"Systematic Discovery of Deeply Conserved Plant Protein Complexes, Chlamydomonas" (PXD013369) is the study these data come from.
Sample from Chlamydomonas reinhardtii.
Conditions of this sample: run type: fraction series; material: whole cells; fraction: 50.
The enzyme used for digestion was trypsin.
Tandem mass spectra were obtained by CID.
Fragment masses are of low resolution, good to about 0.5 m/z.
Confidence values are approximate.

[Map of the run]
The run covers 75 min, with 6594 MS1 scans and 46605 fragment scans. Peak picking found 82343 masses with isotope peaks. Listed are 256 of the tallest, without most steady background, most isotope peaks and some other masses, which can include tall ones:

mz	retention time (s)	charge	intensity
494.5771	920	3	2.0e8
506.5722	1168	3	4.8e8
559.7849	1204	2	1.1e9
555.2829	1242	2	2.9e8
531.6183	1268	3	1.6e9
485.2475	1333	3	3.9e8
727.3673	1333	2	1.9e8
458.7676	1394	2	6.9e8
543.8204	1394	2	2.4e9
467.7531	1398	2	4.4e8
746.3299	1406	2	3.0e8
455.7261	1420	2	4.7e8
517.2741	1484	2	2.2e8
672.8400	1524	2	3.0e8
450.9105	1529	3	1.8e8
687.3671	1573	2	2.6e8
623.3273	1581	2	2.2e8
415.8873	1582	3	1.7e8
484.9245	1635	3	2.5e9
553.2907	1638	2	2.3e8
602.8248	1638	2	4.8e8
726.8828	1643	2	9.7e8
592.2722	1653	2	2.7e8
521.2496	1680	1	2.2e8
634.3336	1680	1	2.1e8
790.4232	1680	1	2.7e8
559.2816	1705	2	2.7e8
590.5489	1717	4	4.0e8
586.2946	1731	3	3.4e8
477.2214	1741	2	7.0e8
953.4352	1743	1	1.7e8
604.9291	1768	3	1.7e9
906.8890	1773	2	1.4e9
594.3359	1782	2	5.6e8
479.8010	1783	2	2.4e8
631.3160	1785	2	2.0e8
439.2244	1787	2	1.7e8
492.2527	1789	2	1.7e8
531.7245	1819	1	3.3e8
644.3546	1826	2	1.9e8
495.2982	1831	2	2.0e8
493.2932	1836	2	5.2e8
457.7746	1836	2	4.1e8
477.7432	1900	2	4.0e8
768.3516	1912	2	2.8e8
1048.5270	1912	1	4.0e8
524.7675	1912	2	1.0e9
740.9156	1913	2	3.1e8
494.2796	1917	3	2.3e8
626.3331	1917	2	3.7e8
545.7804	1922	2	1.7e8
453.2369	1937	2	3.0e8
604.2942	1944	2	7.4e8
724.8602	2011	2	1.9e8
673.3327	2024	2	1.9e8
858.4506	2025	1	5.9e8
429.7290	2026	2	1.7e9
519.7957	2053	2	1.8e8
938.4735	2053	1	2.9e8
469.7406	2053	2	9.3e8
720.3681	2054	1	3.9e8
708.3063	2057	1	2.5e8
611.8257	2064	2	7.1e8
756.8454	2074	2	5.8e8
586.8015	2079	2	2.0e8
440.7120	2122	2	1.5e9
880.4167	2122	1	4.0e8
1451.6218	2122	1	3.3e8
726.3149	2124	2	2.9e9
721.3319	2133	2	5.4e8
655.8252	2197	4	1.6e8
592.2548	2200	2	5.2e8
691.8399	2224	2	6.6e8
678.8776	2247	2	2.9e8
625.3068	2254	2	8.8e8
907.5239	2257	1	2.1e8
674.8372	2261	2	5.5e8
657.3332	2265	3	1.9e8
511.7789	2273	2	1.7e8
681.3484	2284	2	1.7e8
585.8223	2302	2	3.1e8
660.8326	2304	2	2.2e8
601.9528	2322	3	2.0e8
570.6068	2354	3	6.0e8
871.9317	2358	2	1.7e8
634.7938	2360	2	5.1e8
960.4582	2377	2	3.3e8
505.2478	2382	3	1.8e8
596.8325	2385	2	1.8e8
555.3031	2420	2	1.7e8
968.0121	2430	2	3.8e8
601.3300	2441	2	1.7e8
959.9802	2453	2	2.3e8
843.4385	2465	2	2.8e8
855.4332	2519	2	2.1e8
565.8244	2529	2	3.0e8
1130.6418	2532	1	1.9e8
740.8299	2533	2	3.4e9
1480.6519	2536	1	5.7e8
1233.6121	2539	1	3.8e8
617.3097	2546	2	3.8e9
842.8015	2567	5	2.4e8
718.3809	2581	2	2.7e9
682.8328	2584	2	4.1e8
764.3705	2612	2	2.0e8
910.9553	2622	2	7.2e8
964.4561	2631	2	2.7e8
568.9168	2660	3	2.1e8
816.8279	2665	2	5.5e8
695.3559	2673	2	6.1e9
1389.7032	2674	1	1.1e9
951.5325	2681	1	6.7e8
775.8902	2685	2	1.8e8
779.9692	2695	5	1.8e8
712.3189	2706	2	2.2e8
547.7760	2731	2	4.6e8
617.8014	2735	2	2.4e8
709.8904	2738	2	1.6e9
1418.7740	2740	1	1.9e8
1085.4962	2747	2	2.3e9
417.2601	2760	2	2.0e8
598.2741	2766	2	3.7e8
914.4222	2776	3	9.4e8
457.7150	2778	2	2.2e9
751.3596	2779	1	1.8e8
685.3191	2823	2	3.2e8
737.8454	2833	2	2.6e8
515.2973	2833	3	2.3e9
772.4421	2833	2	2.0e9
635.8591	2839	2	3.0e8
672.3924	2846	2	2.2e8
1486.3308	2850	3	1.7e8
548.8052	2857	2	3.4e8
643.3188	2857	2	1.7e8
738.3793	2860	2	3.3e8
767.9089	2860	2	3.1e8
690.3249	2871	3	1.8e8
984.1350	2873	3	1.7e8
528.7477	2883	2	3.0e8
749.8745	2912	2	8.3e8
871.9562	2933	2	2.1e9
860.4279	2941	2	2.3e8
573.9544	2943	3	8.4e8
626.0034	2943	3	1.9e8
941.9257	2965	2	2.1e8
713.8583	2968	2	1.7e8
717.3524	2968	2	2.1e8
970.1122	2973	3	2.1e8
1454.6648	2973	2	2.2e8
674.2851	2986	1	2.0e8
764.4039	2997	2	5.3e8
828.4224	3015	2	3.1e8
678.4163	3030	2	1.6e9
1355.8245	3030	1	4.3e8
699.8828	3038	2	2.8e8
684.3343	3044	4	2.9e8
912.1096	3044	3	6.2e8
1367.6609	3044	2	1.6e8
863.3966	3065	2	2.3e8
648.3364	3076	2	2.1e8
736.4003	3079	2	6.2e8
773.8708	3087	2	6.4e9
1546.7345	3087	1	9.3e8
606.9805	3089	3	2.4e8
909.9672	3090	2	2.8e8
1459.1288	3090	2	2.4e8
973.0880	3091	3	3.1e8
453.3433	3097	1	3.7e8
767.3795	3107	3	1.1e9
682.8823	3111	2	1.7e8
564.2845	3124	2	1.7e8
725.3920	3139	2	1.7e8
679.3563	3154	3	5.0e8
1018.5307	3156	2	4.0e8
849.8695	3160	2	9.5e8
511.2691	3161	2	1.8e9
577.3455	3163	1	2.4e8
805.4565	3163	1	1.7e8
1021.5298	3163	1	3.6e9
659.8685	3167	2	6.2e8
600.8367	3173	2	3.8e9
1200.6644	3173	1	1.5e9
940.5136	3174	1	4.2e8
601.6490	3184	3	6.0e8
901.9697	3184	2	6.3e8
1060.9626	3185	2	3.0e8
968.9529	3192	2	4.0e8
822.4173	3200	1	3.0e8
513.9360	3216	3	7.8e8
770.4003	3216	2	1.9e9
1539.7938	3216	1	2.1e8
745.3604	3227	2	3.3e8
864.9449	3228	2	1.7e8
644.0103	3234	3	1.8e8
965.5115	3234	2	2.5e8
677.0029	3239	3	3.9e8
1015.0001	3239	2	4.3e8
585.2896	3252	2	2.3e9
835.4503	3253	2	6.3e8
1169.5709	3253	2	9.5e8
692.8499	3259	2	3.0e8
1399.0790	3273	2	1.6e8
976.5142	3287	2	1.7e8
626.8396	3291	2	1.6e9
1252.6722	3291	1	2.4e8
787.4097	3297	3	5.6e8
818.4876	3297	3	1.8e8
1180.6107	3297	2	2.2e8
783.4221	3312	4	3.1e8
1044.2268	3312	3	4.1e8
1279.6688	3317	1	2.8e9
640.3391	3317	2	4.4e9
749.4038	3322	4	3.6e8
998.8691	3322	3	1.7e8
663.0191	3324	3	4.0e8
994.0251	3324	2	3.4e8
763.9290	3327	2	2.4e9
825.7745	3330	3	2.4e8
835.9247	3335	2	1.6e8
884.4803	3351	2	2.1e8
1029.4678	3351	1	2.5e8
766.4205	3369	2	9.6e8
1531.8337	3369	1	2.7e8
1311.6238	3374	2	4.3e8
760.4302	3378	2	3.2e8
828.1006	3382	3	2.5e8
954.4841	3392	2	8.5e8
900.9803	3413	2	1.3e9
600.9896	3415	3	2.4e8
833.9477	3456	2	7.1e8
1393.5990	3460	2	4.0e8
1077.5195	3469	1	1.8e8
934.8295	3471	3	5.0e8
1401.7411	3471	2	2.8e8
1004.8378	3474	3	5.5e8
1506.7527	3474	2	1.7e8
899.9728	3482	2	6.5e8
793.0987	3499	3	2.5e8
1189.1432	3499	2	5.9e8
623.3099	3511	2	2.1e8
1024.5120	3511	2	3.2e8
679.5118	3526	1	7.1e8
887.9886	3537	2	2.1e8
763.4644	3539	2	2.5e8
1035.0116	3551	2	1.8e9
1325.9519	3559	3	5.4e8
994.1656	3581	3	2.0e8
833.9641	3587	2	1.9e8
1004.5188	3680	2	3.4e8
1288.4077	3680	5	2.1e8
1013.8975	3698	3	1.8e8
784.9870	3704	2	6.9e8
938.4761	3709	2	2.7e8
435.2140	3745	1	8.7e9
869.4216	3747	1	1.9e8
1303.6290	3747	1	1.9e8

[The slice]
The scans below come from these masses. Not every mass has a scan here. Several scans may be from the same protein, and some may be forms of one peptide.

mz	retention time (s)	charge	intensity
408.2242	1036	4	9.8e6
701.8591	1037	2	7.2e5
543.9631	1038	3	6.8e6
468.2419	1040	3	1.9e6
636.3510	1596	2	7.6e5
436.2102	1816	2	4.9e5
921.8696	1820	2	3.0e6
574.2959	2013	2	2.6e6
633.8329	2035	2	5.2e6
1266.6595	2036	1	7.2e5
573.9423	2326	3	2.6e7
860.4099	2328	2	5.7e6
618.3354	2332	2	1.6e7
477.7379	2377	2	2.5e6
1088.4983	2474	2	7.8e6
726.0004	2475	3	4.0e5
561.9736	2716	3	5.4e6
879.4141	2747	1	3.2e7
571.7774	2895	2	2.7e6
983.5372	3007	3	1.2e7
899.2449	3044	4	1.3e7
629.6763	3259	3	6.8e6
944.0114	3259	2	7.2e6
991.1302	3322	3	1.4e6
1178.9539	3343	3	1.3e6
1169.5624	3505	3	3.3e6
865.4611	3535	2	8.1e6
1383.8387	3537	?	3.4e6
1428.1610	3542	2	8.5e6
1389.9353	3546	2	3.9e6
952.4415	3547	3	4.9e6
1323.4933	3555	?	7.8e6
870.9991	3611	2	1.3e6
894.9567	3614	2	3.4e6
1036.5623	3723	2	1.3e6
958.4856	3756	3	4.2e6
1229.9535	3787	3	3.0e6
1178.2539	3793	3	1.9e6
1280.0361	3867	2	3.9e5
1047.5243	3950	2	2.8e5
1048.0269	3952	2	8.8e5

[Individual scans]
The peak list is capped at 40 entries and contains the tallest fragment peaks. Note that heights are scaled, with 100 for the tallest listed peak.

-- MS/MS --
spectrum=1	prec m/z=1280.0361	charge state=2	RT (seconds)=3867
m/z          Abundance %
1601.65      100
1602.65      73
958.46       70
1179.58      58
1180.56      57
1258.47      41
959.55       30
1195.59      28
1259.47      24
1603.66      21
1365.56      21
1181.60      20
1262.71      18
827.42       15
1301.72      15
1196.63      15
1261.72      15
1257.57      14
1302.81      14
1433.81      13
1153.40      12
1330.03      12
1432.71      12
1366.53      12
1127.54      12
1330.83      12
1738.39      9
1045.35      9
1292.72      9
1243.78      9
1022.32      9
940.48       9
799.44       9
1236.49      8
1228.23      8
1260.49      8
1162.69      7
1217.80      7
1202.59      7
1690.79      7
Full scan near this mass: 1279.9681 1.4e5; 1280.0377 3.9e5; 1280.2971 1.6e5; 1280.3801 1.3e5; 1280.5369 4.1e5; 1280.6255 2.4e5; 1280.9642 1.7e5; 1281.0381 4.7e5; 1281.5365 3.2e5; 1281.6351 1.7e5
Proposed peptide: ADLPGFEDIPFVMEEADMDAEMS (60%)
What each peak is: y10 at 1127.54; y11 at 1258.47; y14 at 1601.65; b9 at 958.46; b11 at 1202.59; b12 at 1301.72; b13 at 1432.71; b15 at 1690.79; b8-H2O at 827.42; b9-H2O at 940.48; b9 isotope at 959.55; y11 isotope at 1259.47; b12 isotope at 1302.81; b13 isotope at 1433.81; y14 isotope at 1602.65

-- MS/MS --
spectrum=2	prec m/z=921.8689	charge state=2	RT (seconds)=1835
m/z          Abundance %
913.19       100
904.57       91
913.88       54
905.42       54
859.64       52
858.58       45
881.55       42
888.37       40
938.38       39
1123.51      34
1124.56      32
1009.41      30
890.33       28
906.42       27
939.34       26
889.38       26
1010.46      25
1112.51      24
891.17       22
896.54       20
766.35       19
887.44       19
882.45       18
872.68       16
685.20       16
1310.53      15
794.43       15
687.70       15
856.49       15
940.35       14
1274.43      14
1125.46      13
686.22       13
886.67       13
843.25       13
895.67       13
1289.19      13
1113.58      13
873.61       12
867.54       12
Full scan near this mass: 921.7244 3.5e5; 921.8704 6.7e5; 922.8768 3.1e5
Proposed peptide: QC(+57.02)GSTWNAGDNC(+57.02)M(+15.99)LGR (90%)
What each peak is: y6 at 766.35; y7 at 881.55; y8 at 938.38; y9 at 1009.41; y10 at 1123.51; b8-H2O at 887.44; b8-NH3 at 888.37; p-H2O++ at 913.19; y7 isotope at 882.45; b8-NH3 isotope at 889.38; y8 isotope at 939.34

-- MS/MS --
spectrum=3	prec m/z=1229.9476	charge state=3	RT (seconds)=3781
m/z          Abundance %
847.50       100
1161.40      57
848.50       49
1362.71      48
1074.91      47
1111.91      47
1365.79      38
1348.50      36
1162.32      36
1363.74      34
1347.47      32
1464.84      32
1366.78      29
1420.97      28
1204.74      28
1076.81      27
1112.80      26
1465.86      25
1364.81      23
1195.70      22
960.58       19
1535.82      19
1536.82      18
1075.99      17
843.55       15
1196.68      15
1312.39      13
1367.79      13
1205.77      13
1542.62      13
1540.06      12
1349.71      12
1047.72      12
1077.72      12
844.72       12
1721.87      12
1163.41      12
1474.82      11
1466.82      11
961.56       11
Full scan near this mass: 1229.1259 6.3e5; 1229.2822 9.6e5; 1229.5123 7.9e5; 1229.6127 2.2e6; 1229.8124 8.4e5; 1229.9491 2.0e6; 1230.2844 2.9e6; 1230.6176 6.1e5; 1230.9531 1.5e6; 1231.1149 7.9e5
Proposed peptide: FNELVNYIAMGIVAGQNVQYVSADEIPAEVFER isolated at M+2 (85%)
What each peak is: y7 at 847.50; y8 at 960.58; y10 at 1204.74; y12 at 1362.71; y18++ at 1047.72; y20++ at 1111.91; y21++ at 1161.40; y25++ at 1347.47; y28++ at 1542.62; b10 at 1195.70; b12 at 1365.79; b13 at 1464.84; b14 at 1535.82; y7 isotope at 848.50; y8 isotope at 961.56; b10 isotope at 1196.68; y10 isotope at 1205.77; b12 isotope at 1366.78; b13 isotope at 1465.86; b14 isotope at 1536.82

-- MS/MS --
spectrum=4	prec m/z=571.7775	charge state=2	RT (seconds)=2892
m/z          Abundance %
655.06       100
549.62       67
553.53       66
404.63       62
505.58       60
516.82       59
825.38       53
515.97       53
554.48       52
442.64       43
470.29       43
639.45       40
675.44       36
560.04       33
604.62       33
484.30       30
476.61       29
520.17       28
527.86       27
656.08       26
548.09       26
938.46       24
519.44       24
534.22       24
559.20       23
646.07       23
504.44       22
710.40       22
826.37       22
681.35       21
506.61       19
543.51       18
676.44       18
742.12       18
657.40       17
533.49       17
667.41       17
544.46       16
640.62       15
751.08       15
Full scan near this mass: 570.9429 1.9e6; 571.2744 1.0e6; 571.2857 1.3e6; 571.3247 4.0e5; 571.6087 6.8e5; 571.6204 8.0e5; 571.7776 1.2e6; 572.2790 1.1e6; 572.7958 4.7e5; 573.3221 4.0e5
Proposed peptide: GFLDAYDSVR (99%)
What each peak is: y5 at 639.45; y6 at 710.40; y7 at 825.38; y8 at 938.46; y9++ at 543.51; b5 at 504.44; b6 at 667.41; y5 isotope at 640.62; y7 isotope at 826.37

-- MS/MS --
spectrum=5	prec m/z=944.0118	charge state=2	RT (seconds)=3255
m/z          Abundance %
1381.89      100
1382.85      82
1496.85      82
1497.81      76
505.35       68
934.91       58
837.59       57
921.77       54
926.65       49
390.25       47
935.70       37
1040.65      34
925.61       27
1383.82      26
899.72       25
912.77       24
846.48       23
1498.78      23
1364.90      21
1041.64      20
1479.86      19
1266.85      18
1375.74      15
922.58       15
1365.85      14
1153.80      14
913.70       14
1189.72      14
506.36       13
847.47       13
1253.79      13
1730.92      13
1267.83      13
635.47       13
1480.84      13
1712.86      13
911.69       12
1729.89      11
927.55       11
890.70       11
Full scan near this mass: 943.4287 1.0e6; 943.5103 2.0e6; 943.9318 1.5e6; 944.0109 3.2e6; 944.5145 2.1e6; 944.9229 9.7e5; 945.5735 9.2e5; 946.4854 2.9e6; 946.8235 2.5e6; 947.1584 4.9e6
Proposed peptide: RGALIWTIELIDDTNR isolated at M+1 (99%)
What each peak is: y3 at 390.25; y4 at 505.35; y7 at 846.48; y10 at 1189.72; y11 at 1375.74; y15 at 1729.89; b8 at 911.69; b9 at 1040.65; b10 at 1153.80; b11 at 1266.85; b12 at 1381.89; b13 at 1496.85; y15-NH3 at 1712.86; b12-NH3 at 1364.90; b13-NH3 at 1479.86; p-H2O++ at 934.91; y4 isotope at 506.36; y7 isotope at 847.47; b9 isotope at 1041.64; b11 isotope at 1267.83; b12-NH3 isotope at 1365.85; b12 isotope at 1382.85; b13-NH3 isotope at 1480.84; b13 isotope at 1497.81; y15 isotope at 1730.92

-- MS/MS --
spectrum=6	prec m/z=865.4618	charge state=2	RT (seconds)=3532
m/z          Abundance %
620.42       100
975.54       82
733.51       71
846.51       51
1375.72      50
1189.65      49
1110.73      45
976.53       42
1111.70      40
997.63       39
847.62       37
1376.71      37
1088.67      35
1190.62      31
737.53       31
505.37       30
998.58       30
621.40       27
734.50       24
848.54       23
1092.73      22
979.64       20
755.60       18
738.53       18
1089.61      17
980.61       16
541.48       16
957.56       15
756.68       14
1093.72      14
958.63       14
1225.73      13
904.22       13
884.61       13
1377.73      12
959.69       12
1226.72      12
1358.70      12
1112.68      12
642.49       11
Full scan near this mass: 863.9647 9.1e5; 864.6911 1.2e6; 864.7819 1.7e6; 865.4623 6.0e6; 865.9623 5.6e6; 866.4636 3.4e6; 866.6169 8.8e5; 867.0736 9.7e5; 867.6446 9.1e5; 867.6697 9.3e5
Proposed peptide: GALIWTIELIDDTNR (99%)
What each peak is: y4 at 505.37; y5 at 620.42; y6 at 733.51; y7 at 846.51; y8 at 975.54; y9 at 1088.67; y10 at 1189.65; y11 at 1375.72; b5 at 541.48; b6 at 642.49; b7 at 755.60; b8 at 884.61; b9 at 997.63; b10 at 1110.73; b11 at 1225.73; y8-H2O at 957.56; y11-NH3 at 1358.70; b7-H2O at 737.53; b9-H2O at 979.64; b10-H2O at 1092.73; y5 isotope at 621.40; y6 isotope at 734.50; b7-H2O isotope at 738.53; y8 isotope at 976.53; b9 isotope at 998.58; y9 isotope at 1089.61; b10-H2O isotope at 1093.72; b10 isotope at 1111.70; y10 isotope at 1190.62; b11 isotope at 1226.72; y11 isotope at 1376.71

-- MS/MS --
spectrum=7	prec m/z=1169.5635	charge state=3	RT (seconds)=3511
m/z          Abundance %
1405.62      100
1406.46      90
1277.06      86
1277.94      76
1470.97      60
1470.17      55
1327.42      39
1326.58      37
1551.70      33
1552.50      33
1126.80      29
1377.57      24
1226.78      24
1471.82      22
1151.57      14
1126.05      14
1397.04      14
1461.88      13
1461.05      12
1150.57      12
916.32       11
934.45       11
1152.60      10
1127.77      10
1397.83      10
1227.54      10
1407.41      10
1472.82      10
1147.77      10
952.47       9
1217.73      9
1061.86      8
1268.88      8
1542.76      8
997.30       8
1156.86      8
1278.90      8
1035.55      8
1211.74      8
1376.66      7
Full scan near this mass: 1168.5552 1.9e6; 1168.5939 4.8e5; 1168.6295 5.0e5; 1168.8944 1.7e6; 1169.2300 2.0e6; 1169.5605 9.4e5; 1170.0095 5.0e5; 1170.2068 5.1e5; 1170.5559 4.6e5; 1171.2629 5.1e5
Proposed peptide: EGSEYEGTVTTVEEFGAFVNFGANTN(+0.98)GLVHISK isolated at M+2 (60%); EGSEYEGTVTTVEEFGAFVNFGAN(+0.98)TNGLVHISK isolated at M+2 (10%); EGSEYEGTVTTVEEFGAFVNFGANTNGLVHISK isolated at M+3 (10%); EGSEYEGTVTTVEEFGAFVN(+0.98)FGANTNGLVHISK isolated at M+2 (5%)
What each peak is, taking the likeliest candidate: y19++ at 997.30; y20++ at 1061.86; y21++ at 1126.80; y23++ at 1226.78; y24++ at 1277.06; y25++ at 1326.58; y26++ at 1377.57; y28++ at 1470.17; y29++ at 1551.70; b21++ at 1147.77; b26++ at 1376.66; y23-H2O++ at 1217.73; y29-H2O++ at 1542.76; b9-H2O at 934.45; b10-H2O at 1035.55; b9 or y9-NH3 at 952.47; b24++ or y24-NH3++ at 1268.88

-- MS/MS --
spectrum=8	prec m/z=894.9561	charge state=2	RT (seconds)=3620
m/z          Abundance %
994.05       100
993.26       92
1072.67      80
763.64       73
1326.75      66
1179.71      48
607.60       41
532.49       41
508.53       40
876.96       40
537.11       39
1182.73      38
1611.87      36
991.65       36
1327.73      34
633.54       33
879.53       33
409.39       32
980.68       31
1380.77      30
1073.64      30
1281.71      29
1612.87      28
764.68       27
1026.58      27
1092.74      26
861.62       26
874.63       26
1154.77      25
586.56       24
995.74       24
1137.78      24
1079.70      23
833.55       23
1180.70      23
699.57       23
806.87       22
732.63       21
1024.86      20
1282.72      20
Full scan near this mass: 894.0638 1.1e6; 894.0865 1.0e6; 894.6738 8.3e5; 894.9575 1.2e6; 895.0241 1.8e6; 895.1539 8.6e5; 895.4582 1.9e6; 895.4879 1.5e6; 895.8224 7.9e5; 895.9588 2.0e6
Proposed peptide: DFTVFSTVEGVVVFDK (99%)
What each peak is: y3 at 409.39; y4 at 508.53; y5 at 607.60; y7 at 763.64; y9 at 991.65; y10 at 1092.74; y11 at 1179.71; y12 at 1326.75; b9 at 1026.58; b11 at 1182.73; b12 at 1281.71; b13 at 1380.77; y8-H2O at 874.63; b8-H2O at 879.53; y7 isotope at 764.68; y11 isotope at 1180.70; b12 isotope at 1282.72; y12 isotope at 1327.73

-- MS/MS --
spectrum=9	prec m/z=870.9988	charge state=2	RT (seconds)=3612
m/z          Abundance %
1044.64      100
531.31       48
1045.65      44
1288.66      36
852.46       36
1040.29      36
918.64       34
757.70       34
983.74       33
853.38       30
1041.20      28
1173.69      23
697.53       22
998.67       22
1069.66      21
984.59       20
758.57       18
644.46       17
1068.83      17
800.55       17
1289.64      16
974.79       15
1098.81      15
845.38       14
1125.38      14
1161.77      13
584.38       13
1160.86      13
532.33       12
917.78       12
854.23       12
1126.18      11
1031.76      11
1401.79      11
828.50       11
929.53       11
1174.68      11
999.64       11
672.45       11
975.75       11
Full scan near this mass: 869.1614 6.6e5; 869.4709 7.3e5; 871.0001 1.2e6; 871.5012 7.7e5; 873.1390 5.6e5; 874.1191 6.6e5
Proposed peptide: LLLLDEPFGALDAVVR (99%)
What each peak is: y6 at 672.45; y8 at 800.55; y10 at 1044.64; y11 at 1173.69; y12 at 1288.66; y13 at 1401.79; b6 at 697.53; b9 at 998.67; b10 at 1069.66; b9 isotope at 999.64; y10 isotope at 1045.65; y11 isotope at 1174.68; y12 isotope at 1289.64

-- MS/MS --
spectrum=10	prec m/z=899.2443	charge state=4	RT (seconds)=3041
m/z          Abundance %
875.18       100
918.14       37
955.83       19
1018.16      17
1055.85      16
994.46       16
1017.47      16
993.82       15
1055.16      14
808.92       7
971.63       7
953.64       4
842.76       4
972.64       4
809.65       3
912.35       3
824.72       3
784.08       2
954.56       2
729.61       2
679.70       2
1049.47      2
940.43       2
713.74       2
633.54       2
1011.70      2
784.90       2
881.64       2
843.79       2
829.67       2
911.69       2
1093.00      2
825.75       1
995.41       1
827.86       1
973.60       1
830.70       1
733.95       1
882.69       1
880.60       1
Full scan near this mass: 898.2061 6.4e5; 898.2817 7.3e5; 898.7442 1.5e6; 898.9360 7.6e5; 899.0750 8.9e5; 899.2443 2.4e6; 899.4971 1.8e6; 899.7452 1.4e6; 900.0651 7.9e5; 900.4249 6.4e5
Proposed peptide: AASSILADLEPTPQYRPEPVPVPSVRPVAPVGGPK isolated at M+2 (70%)
What each peak is: y20++ at 1018.16; y23+++ at 808.92; y28+++ at 993.82; y29+++ at 1017.47; y30+++ at 1055.16; b8 at 729.61; b9 at 842.76; b10 at 971.63; b9-H2O at 824.72; b10-H2O at 953.64; b9-H2O isotope at 825.75; b9 isotope at 843.79; b10-H2O isotope at 954.56; b10 isotope at 972.64

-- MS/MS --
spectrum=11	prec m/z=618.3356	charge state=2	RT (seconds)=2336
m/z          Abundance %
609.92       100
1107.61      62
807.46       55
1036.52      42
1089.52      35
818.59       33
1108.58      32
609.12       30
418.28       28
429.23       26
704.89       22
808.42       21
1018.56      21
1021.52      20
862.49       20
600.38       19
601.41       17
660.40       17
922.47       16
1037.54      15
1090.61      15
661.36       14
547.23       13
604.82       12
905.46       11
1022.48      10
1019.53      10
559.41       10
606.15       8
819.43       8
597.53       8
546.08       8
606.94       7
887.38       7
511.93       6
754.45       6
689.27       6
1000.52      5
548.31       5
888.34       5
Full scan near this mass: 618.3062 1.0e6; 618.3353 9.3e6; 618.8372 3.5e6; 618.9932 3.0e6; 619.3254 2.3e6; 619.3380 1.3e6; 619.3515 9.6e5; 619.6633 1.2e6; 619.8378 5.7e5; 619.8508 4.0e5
Proposed peptide: KANDFLESLAK (99%)
What each peak is: y4 at 418.28; y5 at 547.23; y6 at 660.40; y7 at 807.46; y8 at 922.47; y9 at 1036.52; y10 at 1107.61; b4 at 429.23; b6 at 689.27; b7 at 818.59; b8 at 905.46; b9 at 1018.56; b10 at 1089.52; b8-H2O at 887.38; b9-H2O at 1000.52; p-H2O++ at 609.12; y7 isotope at 808.42; b7 isotope at 819.43; y9 isotope at 1037.54; b10 isotope at 1090.61; y10 isotope at 1108.58

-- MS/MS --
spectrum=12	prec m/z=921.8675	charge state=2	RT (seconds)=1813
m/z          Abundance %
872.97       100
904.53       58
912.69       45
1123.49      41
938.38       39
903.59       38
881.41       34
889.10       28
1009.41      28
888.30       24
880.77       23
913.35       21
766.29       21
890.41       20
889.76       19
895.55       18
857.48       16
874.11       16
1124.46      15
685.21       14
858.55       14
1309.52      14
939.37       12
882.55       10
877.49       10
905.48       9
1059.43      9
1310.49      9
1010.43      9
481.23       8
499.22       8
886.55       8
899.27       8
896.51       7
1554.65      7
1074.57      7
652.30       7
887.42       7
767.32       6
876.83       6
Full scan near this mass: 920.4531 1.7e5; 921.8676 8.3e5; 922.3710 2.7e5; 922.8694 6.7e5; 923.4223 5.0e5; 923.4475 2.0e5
The same precursor as scan 2 and at about the same time. Recurring here: that scan's y6, y7, y8, y9 and y10.
Proposed peptide: QC(+57.02)GSTWNAGDNC(+57.02)M(+15.99)LGR (99%)
What each peak is: y5 at 652.30; y6 at 766.29; y7 at 881.41; y8 at 938.38; y9 at 1009.41; y10 at 1123.49; y11 at 1309.52; y14 at 1554.65; b8-NH3 at 888.30; b10-H2O at 1059.43; p-H2O++ at 912.69; y6 isotope at 767.32; y7 isotope at 882.55; y8 isotope at 939.37; y9 isotope at 1010.43; y10 isotope at 1124.46; y11 isotope at 1310.49

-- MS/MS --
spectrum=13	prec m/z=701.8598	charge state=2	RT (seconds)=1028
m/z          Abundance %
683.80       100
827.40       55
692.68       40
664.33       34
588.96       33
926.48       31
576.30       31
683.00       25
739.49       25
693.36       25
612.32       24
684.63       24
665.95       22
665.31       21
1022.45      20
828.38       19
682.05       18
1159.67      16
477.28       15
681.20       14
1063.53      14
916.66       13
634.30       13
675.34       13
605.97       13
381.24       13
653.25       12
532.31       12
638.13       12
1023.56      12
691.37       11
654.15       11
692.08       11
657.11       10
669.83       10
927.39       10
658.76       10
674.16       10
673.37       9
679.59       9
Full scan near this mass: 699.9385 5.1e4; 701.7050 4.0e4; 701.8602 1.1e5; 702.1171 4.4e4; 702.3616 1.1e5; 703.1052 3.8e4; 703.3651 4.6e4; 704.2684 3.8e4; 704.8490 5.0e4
Proposed peptide: PEIHVYPADHPK (99%)
What each peak is: y3 at 381.24; y6 at 664.33; y7 at 827.40; y8 at 926.48; y9 at 1063.53; y9++ at 532.31; y10++ at 588.96; y11++ at 653.25; b4 at 477.28; b5 at 576.30; b6 at 739.49; b9 at 1022.45; b10 or y10-NH3 at 1159.67; p-H2O++ at 692.68; y7 isotope at 828.38; y8 isotope at 927.39; b9 isotope at 1023.56

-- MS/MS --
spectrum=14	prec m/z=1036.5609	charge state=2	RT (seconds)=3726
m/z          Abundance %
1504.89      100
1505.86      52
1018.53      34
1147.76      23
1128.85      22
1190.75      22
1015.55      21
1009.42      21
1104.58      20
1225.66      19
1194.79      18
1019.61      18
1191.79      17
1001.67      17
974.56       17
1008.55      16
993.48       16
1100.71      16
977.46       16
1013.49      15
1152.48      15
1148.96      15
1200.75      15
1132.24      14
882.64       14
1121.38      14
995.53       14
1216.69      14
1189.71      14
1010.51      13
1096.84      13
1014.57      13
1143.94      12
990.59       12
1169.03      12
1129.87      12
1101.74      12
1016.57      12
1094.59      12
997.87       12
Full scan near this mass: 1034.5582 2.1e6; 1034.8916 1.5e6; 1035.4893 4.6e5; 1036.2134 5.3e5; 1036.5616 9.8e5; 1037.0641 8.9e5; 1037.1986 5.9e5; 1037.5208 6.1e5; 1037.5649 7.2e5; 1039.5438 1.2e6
Proposed peptide: YIYQPMEGLYLLLITNK (60%)
What each peak is: y8 at 977.46; y10 at 1147.76; y13 at 1504.89; y10 isotope at 1148.96; y13 isotope at 1505.86

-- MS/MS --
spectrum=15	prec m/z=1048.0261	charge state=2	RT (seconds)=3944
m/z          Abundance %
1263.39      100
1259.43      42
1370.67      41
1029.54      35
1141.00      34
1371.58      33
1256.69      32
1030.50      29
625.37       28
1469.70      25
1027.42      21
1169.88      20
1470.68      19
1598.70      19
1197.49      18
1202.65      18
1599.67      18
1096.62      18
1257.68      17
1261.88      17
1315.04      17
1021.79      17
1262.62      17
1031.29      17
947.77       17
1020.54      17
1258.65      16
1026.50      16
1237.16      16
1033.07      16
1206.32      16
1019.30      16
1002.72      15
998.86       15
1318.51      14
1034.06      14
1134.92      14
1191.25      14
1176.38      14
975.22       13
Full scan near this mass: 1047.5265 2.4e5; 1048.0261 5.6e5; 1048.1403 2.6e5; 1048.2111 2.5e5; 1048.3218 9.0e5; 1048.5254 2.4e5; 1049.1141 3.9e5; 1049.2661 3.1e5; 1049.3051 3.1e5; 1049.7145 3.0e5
Proposed peptide: LGVLLEVNC(+57.02)ETDFVAASEK isolated at M+1 (90%)
What each peak is: y10 at 1096.62; y11 at 1256.69; y12 at 1370.67; y13 at 1469.70; y14 at 1598.70; b6 at 625.37; y11 isotope at 1257.68; y12 isotope at 1371.58; y13 isotope at 1470.68; y14 isotope at 1599.67

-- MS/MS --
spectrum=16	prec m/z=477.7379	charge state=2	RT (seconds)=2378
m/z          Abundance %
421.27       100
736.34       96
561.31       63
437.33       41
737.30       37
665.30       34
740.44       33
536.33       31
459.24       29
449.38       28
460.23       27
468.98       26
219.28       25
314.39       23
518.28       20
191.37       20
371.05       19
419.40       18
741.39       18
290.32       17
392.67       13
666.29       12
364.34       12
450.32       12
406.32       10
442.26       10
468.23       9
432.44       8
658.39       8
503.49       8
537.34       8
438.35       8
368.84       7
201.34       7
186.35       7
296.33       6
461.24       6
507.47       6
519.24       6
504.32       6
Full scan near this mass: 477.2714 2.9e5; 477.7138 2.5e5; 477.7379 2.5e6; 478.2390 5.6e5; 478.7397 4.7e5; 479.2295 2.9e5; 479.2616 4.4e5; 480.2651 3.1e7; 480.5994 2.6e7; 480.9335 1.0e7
Proposed peptide: AFAEVFDR (99%)
What each peak is: y3 at 437.33; y4 at 536.33; y5 at 665.30; y6 at 736.34; y6++ at 368.84; y7++ at 442.26; b2 at 219.28; b4 at 419.40; b5 at 518.28; b2-H2O at 201.34; a2 at 191.37; b3 or y2 at 290.32; p-H2O++ at 468.98; y3 isotope at 438.35; y4 isotope at 537.34; y5 isotope at 666.29; y6 isotope at 737.30

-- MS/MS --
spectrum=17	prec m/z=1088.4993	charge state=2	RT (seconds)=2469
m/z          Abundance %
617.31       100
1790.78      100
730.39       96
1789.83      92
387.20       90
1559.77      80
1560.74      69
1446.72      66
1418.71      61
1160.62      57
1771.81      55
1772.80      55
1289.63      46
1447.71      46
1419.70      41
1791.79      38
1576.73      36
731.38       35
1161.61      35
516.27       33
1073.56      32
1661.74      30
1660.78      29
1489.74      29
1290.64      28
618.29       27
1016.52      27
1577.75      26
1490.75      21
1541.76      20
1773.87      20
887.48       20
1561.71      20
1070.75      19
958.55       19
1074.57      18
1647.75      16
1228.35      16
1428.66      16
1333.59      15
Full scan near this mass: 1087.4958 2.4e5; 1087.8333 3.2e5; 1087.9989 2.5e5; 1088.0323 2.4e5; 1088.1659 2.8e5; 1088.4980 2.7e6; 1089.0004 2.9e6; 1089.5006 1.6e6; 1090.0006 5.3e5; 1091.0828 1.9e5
Proposed peptide: SAVAAEASAEESDDIITEPDR (99%)
What each peak is: y3 at 387.20; y4 at 516.27; y5 at 617.31; y6 at 730.39; y8 at 958.55; y9 at 1073.56; y10 at 1160.62; y11 at 1289.63; y12 at 1418.71; y13 at 1489.74; y14 at 1576.73; y15 at 1647.75; b10 at 887.48; b11 at 1016.52; b14 at 1333.59; b15 at 1446.72; b16 at 1559.77; b17 at 1660.78; b18 at 1789.83; b15-H2O at 1428.66; b16-H2O at 1541.76; b18-H2O at 1771.81; y5 isotope at 618.29; y6 isotope at 731.38; y9 isotope at 1074.57; y10 isotope at 1161.61; y11 isotope at 1290.64; y12 isotope at 1419.70; b15 isotope at 1447.71; y13 isotope at 1490.75; b16 isotope at 1560.74; y14 isotope at 1577.75; b17 isotope at 1661.74; b18-H2O isotope at 1772.80; b18 isotope at 1790.78

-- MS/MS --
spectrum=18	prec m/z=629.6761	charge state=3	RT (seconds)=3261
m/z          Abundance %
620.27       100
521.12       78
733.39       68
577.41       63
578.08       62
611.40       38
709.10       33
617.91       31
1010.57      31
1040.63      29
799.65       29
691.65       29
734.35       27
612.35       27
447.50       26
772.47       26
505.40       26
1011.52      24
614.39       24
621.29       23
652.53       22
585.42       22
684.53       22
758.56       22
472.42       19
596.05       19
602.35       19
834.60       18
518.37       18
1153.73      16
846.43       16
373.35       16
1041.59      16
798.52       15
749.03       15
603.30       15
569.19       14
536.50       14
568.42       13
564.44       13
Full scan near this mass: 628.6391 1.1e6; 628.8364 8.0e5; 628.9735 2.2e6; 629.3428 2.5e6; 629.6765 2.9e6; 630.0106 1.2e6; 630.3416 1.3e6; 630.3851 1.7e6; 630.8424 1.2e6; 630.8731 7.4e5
Proposed peptide: RGALIWTIELIDDTNR isolated at M+1 (90%)
What each peak is: y4 at 505.40; y5 at 620.27; y6 at 733.39; y7 at 846.43; b7 at 798.52; b9 at 1040.63; b9++ at 521.12; b10 at 1153.73; b10++ at 577.41; b12++ at 691.65; b13++ at 749.03; b14++ at 799.65; y5-H2O at 602.35; b8-H2O++ at 447.50; b10-H2O++ at 568.42; y5 isotope at 621.29; y6 isotope at 734.35; b9 isotope at 1041.59

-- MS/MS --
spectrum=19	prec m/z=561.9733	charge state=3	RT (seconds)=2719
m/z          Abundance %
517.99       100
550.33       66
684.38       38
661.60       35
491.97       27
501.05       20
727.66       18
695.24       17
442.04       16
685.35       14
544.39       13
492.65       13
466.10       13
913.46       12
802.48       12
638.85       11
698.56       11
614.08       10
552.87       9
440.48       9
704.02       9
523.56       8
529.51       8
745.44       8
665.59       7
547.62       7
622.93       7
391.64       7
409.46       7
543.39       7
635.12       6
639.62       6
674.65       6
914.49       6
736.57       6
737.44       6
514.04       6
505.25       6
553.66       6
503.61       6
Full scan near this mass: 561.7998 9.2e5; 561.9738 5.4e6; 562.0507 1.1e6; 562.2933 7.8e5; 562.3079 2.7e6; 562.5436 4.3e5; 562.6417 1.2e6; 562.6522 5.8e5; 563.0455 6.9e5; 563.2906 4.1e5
Proposed peptide: DPARPFPTGSELGVLK (99%)
What each peak is: y5 at 529.51; y7 at 745.44; y8 at 802.48; y10++ at 501.05; y12++ at 622.93; y14++ at 736.57; b6 at 684.38; b8++ at 442.04; y12-H2O++ at 614.08; y14-H2O++ at 727.66; b14-H2O++ at 704.02; b6 isotope at 685.35

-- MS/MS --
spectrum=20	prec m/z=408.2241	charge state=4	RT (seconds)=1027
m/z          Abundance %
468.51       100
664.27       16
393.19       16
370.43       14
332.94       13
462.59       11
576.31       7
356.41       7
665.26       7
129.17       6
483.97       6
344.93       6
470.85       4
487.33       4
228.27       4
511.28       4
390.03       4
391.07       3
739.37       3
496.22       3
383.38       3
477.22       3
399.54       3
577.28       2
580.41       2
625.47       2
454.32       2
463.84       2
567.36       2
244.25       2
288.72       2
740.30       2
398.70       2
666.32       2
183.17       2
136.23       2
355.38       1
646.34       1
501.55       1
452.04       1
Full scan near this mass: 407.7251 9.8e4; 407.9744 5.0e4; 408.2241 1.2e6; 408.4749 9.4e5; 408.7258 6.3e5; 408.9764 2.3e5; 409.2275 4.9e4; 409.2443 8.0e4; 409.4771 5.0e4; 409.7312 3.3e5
Proposed peptide: VKPEIHVYPADHPK (99%)
What each peak is: y2 at 244.25; y4 at 496.22; y6 at 664.27; y6++ at 332.94; y12+++ at 468.51; b2 at 228.27; b4 at 454.32; b8++ at 483.97; b11++ at 625.47; y1-H2O at 129.17; y10+++ or b7-H2O++ at 393.19; y12-H2O+++ or y12-NH3+++ at 462.59; y6 isotope at 665.26

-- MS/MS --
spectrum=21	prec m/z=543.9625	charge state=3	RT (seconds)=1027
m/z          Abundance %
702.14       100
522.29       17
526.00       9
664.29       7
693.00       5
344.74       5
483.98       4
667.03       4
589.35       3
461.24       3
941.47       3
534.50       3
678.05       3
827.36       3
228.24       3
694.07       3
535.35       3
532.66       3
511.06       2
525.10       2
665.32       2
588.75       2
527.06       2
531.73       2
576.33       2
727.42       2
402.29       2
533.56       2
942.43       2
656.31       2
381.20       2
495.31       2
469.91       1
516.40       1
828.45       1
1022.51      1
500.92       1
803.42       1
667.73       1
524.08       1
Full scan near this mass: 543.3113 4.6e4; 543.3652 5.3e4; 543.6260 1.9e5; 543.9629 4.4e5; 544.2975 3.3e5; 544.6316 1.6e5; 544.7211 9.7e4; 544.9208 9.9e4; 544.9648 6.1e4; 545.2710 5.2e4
Same neutral mass as scan 20, in a different charge state and at about the same time. The peaks in common include that scan's b2, b8++ and y6.
Proposed peptide: VKPEIHVYPADHPK (99%)
What each peak is: y6 at 664.29; y7 at 827.36; y12++ at 702.14; y13+++ at 511.06; b2 at 228.24; b8++ at 483.98; y12-H2O++ at 693.00; y6 isotope at 665.32; y7 isotope at 828.45

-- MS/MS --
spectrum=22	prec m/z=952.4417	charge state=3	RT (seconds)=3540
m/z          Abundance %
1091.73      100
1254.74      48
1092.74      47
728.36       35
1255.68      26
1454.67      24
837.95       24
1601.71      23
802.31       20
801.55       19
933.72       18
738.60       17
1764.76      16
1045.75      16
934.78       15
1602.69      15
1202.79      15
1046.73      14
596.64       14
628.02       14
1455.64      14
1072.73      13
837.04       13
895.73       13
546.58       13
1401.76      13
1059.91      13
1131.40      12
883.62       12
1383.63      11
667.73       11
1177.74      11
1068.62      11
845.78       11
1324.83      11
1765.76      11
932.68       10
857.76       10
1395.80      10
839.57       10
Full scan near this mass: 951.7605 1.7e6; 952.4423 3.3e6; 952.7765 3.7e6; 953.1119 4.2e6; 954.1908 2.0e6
Proposed peptide: SGSMEFVTSAADAEAFYPVEVAFTSNK (90%)
What each peak is: y5 at 596.64; y8 at 895.73; y10 at 1091.73; y10++ at 546.58; y12 at 1401.76; y15++ at 837.04; y20++ at 1059.91; b7 at 738.60; b8 at 839.57; b11 at 1068.62; b14 at 1383.63; b15 at 1454.67; b17 at 1764.76; b20++ at 1045.75; b13++ or y11++ at 628.02; y14++ or b16++ at 801.55; b16 or y14 at 1601.71; y10 isotope at 1092.74; b15 isotope at 1455.64; b17 isotope at 1765.76

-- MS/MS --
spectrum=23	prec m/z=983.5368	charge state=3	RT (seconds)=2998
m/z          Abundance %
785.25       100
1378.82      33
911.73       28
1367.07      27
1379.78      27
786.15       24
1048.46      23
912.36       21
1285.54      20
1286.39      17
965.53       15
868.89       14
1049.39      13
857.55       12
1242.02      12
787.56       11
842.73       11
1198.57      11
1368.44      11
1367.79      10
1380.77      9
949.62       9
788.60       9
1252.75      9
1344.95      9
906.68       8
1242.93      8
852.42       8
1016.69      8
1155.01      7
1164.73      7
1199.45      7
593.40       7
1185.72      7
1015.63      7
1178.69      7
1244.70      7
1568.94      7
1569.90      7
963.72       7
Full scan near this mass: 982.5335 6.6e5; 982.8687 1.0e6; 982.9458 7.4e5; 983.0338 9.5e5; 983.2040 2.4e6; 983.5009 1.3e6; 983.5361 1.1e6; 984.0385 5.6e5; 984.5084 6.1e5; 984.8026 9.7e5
Proposed peptide: TLYSSSNVLGLKDPARPFPTGSELGVLK isolated at M+2 (80%); TLYSSSN(+0.98)VLGLKDPARPFPTGSELGVLK isolated at M+1 (10%)
What each peak is, taking the likeliest candidate: y12 at 1244.70; y15 at 1568.94; y15++ at 785.25; y16++ at 842.73; y17++ at 906.68; y20++ at 1048.46; y22++ at 1155.01; y23++ at 1198.57; y24++ at 1242.02; y26++ at 1367.07; y26+++ at 911.73; y27+++ at 949.62; b8 at 852.42; b9 at 965.53; b13 at 1378.82; y25+++ or b25-H2O+++ at 857.55; y25++ or b25-H2O++ at 1285.54; b13 isotope at 1379.78; y15 isotope at 1569.90

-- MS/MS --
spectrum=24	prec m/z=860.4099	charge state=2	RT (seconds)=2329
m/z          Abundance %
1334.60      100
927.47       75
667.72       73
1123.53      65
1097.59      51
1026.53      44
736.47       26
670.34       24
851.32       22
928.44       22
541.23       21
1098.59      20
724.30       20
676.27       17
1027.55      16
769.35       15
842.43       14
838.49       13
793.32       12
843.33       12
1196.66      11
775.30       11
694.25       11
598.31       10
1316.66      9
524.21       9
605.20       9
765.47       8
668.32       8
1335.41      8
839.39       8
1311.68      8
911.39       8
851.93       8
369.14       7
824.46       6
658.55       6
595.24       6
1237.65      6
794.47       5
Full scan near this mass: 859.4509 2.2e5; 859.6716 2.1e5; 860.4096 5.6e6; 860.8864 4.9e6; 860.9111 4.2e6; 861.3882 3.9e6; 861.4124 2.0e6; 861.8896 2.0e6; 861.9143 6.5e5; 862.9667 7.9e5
Proposed peptide: TFC(+57.02)DVAVASVEHTQR (99%)
What each peak is: y4 at 541.23; y5 at 670.34; y6 at 769.35; y8 at 927.47; y9 at 1026.53; y10 at 1097.59; y11 at 1196.66; y12 at 1311.68; y13++ at 736.47; b4 at 524.21; b6 at 694.25; b7 at 793.32; b12 at 1316.66; y7-H2O at 838.49; b5-H2O at 605.20; b6-H2O at 676.27; b7-H2O at 775.30; a5 at 595.24; p-H2O++ at 851.32; b7 isotope at 794.47; y8 isotope at 928.44; y9 isotope at 1027.55; y10 isotope at 1098.59

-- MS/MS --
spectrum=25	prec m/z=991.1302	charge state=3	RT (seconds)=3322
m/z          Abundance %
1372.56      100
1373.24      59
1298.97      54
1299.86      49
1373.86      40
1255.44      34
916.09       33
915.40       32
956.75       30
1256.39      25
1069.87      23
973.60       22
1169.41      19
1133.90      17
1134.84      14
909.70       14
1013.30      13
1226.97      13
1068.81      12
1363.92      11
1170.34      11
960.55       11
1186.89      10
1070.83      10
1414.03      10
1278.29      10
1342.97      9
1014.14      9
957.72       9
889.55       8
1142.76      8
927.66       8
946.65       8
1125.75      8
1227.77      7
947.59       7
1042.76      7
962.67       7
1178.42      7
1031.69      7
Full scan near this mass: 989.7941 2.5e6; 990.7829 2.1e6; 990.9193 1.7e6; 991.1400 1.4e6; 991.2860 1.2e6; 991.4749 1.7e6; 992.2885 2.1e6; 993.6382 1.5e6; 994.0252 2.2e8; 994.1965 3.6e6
Proposed peptide: NIFSGDAQLINSVYMDNSN(+0.98)LELYHGR (25%); NIFSGDAQLINSVYMDN(+0.98)SNLELYHGR (25%); NIFSGDAQLIN(+0.98)SVYMDNSNLELYHGR (25%)
What each peak is, taking the likeliest candidate: y16++ at 956.75; y18++ at 1069.87; y19++ at 1133.90; y20++ at 1169.41; y21++ at 1226.97; y22++ at 1255.44; y23++ at 1298.97; y24++ at 1372.56; y24+++ at 915.40; b9 at 946.65; a10 at 1031.69

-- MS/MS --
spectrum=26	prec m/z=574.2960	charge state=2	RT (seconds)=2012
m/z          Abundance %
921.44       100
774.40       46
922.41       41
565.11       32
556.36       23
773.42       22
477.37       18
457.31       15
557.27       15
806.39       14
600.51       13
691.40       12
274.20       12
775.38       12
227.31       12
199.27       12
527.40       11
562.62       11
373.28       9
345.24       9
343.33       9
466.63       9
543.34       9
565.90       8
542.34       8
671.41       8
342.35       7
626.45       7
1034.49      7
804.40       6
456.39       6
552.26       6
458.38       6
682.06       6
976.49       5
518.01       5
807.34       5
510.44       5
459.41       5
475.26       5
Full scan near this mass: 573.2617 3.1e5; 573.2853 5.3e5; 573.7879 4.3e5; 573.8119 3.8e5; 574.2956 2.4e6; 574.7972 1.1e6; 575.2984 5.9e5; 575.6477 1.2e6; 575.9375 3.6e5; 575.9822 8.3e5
Proposed peptide: LLDDITGSGEK (99%)
What each peak is: y5 at 477.37; y7 at 691.40; y8 at 806.39; y9 at 921.44; y10 at 1034.49; y10++ at 518.01; b2 at 227.31; b3 at 342.35; b4 at 457.31; b6 at 671.41; b5-H2O at 552.26; a2 at 199.27; a5 at 542.34; p-H2O++ at 565.11; b4 isotope at 458.38; y8 isotope at 807.34; y9 isotope at 922.41

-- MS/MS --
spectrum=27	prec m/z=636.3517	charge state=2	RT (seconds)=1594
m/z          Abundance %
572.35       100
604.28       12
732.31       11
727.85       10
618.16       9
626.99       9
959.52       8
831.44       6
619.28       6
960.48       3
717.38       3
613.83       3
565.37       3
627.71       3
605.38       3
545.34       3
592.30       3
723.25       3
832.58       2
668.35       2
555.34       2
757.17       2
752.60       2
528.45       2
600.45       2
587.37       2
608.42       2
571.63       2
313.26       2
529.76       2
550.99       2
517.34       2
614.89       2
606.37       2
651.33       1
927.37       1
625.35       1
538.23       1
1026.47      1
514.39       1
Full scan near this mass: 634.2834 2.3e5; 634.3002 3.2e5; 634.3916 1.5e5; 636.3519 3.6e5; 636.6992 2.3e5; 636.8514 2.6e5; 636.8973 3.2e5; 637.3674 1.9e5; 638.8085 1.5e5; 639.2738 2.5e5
Proposed peptide: AAAVQNISAAEVK (99%)
What each peak is: y6 at 604.28; y7 at 717.38; y8 at 831.44; y9 at 959.52; y11++ at 565.37; b6 at 555.34; b7 at 668.35; b11 at 1026.47; p-H2O++ at 626.99; y6 isotope at 605.38; y8 isotope at 832.58; y9 isotope at 960.48

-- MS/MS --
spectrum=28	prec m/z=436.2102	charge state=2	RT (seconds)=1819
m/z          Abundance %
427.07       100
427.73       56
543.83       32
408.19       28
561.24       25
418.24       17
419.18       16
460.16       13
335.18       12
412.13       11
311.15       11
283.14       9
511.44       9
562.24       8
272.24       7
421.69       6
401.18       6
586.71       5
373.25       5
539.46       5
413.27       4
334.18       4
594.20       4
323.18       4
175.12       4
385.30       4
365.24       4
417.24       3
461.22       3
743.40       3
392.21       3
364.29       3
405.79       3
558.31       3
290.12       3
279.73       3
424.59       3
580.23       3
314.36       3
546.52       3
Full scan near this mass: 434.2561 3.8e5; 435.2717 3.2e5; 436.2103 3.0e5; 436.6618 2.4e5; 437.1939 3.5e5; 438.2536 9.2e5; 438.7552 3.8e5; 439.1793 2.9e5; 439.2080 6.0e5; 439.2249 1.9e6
Proposed peptide: FYTPMGR (80%)
What each peak is: y1 at 175.12; y4 at 460.16; y5 at 561.24; b2 at 311.15; b3 at 412.13; a2 at 283.14; p-H2O++ at 427.07; b3 isotope at 413.27; y4 isotope at 461.22; y5 isotope at 562.24

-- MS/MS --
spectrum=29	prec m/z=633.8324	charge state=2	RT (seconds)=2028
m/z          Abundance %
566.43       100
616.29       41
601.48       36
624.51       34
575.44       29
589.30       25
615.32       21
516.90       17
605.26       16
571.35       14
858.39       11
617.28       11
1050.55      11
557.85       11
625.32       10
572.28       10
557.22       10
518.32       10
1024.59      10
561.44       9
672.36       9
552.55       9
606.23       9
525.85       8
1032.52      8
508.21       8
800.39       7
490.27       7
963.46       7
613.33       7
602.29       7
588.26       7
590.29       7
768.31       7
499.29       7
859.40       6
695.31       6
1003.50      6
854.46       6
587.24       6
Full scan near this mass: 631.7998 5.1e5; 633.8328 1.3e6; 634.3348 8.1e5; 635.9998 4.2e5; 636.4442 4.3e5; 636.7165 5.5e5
Proposed peptide: KQLETAEYSVV (98%)
What each peak is: y7 at 768.31; b4 at 499.29; b7 at 800.39; b8 at 963.46; b9 at 1050.55; b10++ at 575.44; b9-H2O at 1032.52; p-H2O++ at 624.51

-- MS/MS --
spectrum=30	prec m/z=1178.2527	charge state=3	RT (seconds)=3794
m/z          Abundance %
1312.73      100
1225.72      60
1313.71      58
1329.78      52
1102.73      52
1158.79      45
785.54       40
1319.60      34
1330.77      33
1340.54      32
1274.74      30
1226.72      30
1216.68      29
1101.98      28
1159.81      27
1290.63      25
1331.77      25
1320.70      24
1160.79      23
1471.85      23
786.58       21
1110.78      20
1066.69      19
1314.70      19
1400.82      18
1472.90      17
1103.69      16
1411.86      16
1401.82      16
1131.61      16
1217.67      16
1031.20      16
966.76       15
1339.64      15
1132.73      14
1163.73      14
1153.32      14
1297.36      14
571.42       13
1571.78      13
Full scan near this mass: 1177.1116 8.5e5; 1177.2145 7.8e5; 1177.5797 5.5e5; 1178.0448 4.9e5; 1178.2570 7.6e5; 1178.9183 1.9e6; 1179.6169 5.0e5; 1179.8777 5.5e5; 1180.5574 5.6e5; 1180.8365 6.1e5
Proposed peptide: FQALVNELGMIIAATDC(+57.02)IC(+57.02)VSPEDVPEEVLAK isolated at M+1 (90%)
What each peak is: y7 at 785.54; y11 at 1225.72; y12 at 1312.73; y13 at 1411.86; y14 at 1571.78; y18++ at 1031.20; y19++ at 1066.69; y21++ at 1158.79; b11 at 1216.68; b12 at 1329.78; b13 at 1400.82; b14 at 1471.85; b20++ at 1110.78; y7 isotope at 786.58; b11 isotope at 1217.67; y11 isotope at 1226.72; y12 isotope at 1313.71; b12 isotope at 1330.77; b13 isotope at 1401.82; b14 isotope at 1472.90

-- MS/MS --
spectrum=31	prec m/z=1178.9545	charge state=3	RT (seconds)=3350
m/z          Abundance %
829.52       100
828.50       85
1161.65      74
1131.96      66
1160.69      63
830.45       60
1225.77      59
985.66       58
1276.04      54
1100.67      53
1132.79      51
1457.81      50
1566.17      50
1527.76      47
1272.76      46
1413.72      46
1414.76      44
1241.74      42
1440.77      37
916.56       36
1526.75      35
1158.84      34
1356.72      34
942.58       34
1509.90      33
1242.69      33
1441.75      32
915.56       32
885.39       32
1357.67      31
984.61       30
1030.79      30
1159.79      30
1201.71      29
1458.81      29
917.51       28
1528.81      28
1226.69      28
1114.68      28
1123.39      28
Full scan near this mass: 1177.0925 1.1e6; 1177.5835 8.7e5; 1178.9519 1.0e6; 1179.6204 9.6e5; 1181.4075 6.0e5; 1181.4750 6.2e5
Proposed peptide: EGEVVEIEVPKPTGGVSAVTVNAATDPVSLAIEEK (90%)
What each peak is: y9 at 985.66; y10 at 1100.67; y11 at 1201.71; y12 at 1272.76; y14 at 1457.81; b8 at 885.39; b9 at 984.61; b32++ at 1566.17; b21-H2O++ at 1030.79; b23-H2O++ at 1123.39; b26++ or y26++ at 1276.04; y14 isotope at 1458.81

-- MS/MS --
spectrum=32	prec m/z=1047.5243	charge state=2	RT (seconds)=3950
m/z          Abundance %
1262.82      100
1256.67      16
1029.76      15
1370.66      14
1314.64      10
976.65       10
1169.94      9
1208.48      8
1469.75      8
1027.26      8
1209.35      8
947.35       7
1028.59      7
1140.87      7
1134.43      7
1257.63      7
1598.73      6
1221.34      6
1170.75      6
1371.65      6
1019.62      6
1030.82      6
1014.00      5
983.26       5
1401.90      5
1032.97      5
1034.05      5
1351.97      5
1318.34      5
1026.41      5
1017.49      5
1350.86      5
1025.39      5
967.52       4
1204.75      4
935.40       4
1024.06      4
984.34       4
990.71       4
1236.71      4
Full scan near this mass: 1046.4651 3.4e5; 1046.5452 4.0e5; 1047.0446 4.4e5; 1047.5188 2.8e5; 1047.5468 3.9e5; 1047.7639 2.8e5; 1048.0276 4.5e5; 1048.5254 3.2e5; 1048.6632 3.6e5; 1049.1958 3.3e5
Proposed peptide: LGVLLEVNC(+57.02)ETDFVAASEK (90%)
What each peak is: y9 at 967.52; y11 at 1256.67; y12 at 1370.66; y13 at 1469.75; y14 at 1598.73; y11 isotope at 1257.63; y12 isotope at 1371.65

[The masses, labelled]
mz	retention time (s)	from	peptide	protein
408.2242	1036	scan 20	VKPEIHVYPADHPK	Uncharacterized protein (A8INR7)
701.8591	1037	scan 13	PEIHVYPADHPK	Uncharacterized protein (A8INR7)
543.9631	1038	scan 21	VKPEIHVYPADHPK	Uncharacterized protein (A8INR7)
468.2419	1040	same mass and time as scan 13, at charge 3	PEIHVYPADHPK	Uncharacterized protein (A8INR7)
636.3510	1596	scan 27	AAAVQNISAAEVK	PETs
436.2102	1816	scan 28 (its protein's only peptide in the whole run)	FYTPMGR (uncertain)	Cytochrome b5 domain-containing protein 1 (A0A2K3DCN8), if the peptide is right (rests on one peptide)
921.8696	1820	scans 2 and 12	QC(+57.02)GSTWNAGDNC(+57.02)M(+15.99)LGR	Uncharacterized protein (A8INR7)
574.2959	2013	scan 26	LLDDITGSGEK	Fungal lipase-type domain-containing protein (A0A2K3E4U8)
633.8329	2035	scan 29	KQLETAEYSVV	Coatomer subunit delta (A8I901)
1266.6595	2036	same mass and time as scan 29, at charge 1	KQLETAEYSVV	Coatomer subunit delta (A8I901)
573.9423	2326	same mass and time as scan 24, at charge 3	TFC(+57.02)DVAVASVEHTQR	Coatomer subunit delta (A8I901)
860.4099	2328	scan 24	TFC(+57.02)DVAVASVEHTQR	Coatomer subunit delta (A8I901)
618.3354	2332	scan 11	KANDFLESLAK	Coatomer subunit delta (A8I901)
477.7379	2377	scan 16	AFAEVFDR	Fungal lipase-type domain-containing protein (A0A2K3E4U8)
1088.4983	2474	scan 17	SAVAAEASAEESDDIITEPDR	PETs
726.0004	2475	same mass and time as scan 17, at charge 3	SAVAAEASAEESDDIITEPDR	PETs
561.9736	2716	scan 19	DPARPFPTGSELGVLK	Coatomer subunit delta (A8I901)
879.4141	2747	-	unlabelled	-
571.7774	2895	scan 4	GFLDAYDSVR	Fungal lipase-type domain-containing protein (A0A2K3E4U8)
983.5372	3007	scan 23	TLYSSSNVLGLKDPARPFPTGSELGVLK isolated at M+2 (uncertain)	Coatomer subunit delta (A8I901)
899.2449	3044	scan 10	AASSILADLEPTPQYRPEPVPVPSVRPVAPVGGPK isolated at M+2 (uncertain)	Coatomer subunit delta (A8I901), if the peptide is right
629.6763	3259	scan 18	RGALIWTIELIDDTNR isolated at M+1	Coatomer subunit delta (A8I901)
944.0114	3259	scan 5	RGALIWTIELIDDTNR isolated at M+1	Coatomer subunit delta (A8I901)
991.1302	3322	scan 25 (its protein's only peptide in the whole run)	NIFSGDAQLINSVYMDNSN(+0.98)LELYHGR (only a guess)	SPX domain-containing protein (A0A2K3DF66), if the peptide is right (rests on one peptide)
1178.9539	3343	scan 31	EGEVVEIEVPKPTGGVSAVTVNAATDPVSLAIEEK	Coatomer subunit delta (A8I901)
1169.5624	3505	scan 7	EGSEYEGTVTTVEEFGAFVNFGANTN(+0.98)GLVHISK isolated at M+2 (uncertain)	PETs
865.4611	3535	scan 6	GALIWTIELIDDTNR	Coatomer subunit delta (A8I901)
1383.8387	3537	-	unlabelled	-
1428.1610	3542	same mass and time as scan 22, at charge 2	SGSMEFVTSAADAEAFYPVEVAFTSNK	Coatomer subunit delta (A8I901)
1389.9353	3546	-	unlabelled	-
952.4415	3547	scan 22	SGSMEFVTSAADAEAFYPVEVAFTSNK	Coatomer subunit delta (A8I901)
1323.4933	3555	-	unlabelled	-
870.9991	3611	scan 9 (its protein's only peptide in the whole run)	LLLLDEPFGALDAVVR	Sabc (rests on one peptide)
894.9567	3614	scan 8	DFTVFSTVEGVVVFDK	Uncharacterized protein (A8INR7)
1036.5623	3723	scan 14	YIYQPMEGLYLLLITNK (uncertain)	Coatomer subunit delta (A8I901), if the peptide is right
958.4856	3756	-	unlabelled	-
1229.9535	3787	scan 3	FNELVNYIAMGIVAGQNVQYVSADEIPAEVFER isolated at M+2	PETs
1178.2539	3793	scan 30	FQALVNELGMIIAATDC(+57.02)IC(+57.02)VSPEDVPEEVLAK isolated at M+1	PETs
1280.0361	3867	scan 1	ADLPGFEDIPFVMEEADMDAEMS (uncertain)	PETs, if the peptide is right
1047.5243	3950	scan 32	LGVLLEVNC(+57.02)ETDFVAASEK	PETs
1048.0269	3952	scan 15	LGVLLEVNC(+57.02)ETDFVAASEK isolated at M+1	PETs

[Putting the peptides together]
- Scans 2, 8, 12, 13, 20 and 21: 4 peptides of Uncharacterized protein (CHLRE_06g300800v5, A8INR7). These scans cover residues 68-99 and 102-115 of its 161 residues.
- Scans 3, 7, 15, 17, 27, 30 and 32: 6 peptides of Polyprotein of EF-Ts, chloroplastic (PETs, A8J637). These scans cover residues 63-95, 134-154, 554-566, 628-678 and 885-917 of its 1013 residues. Scan 1 may belong here too.
- Scans 4, 16 and 26: 3 peptides of Fungal lipase-type domain-containing protein (CHLRE_01g002400v5, A0A2K3E4U8). These scans cover residues 5-14, 20-30 and 84-91 of its 229 residues.
- Scans 5, 6, 11, 18, 19, 22, 23, 24, 29 and 31: 9 peptides of Coatomer subunit delta (CHLRE_02g089100v5, A8I901). These scans cover residues 236-281, 336-363, 434-491 and 501-511 of its 511 residues. Scans 10 and 14 may belong here too.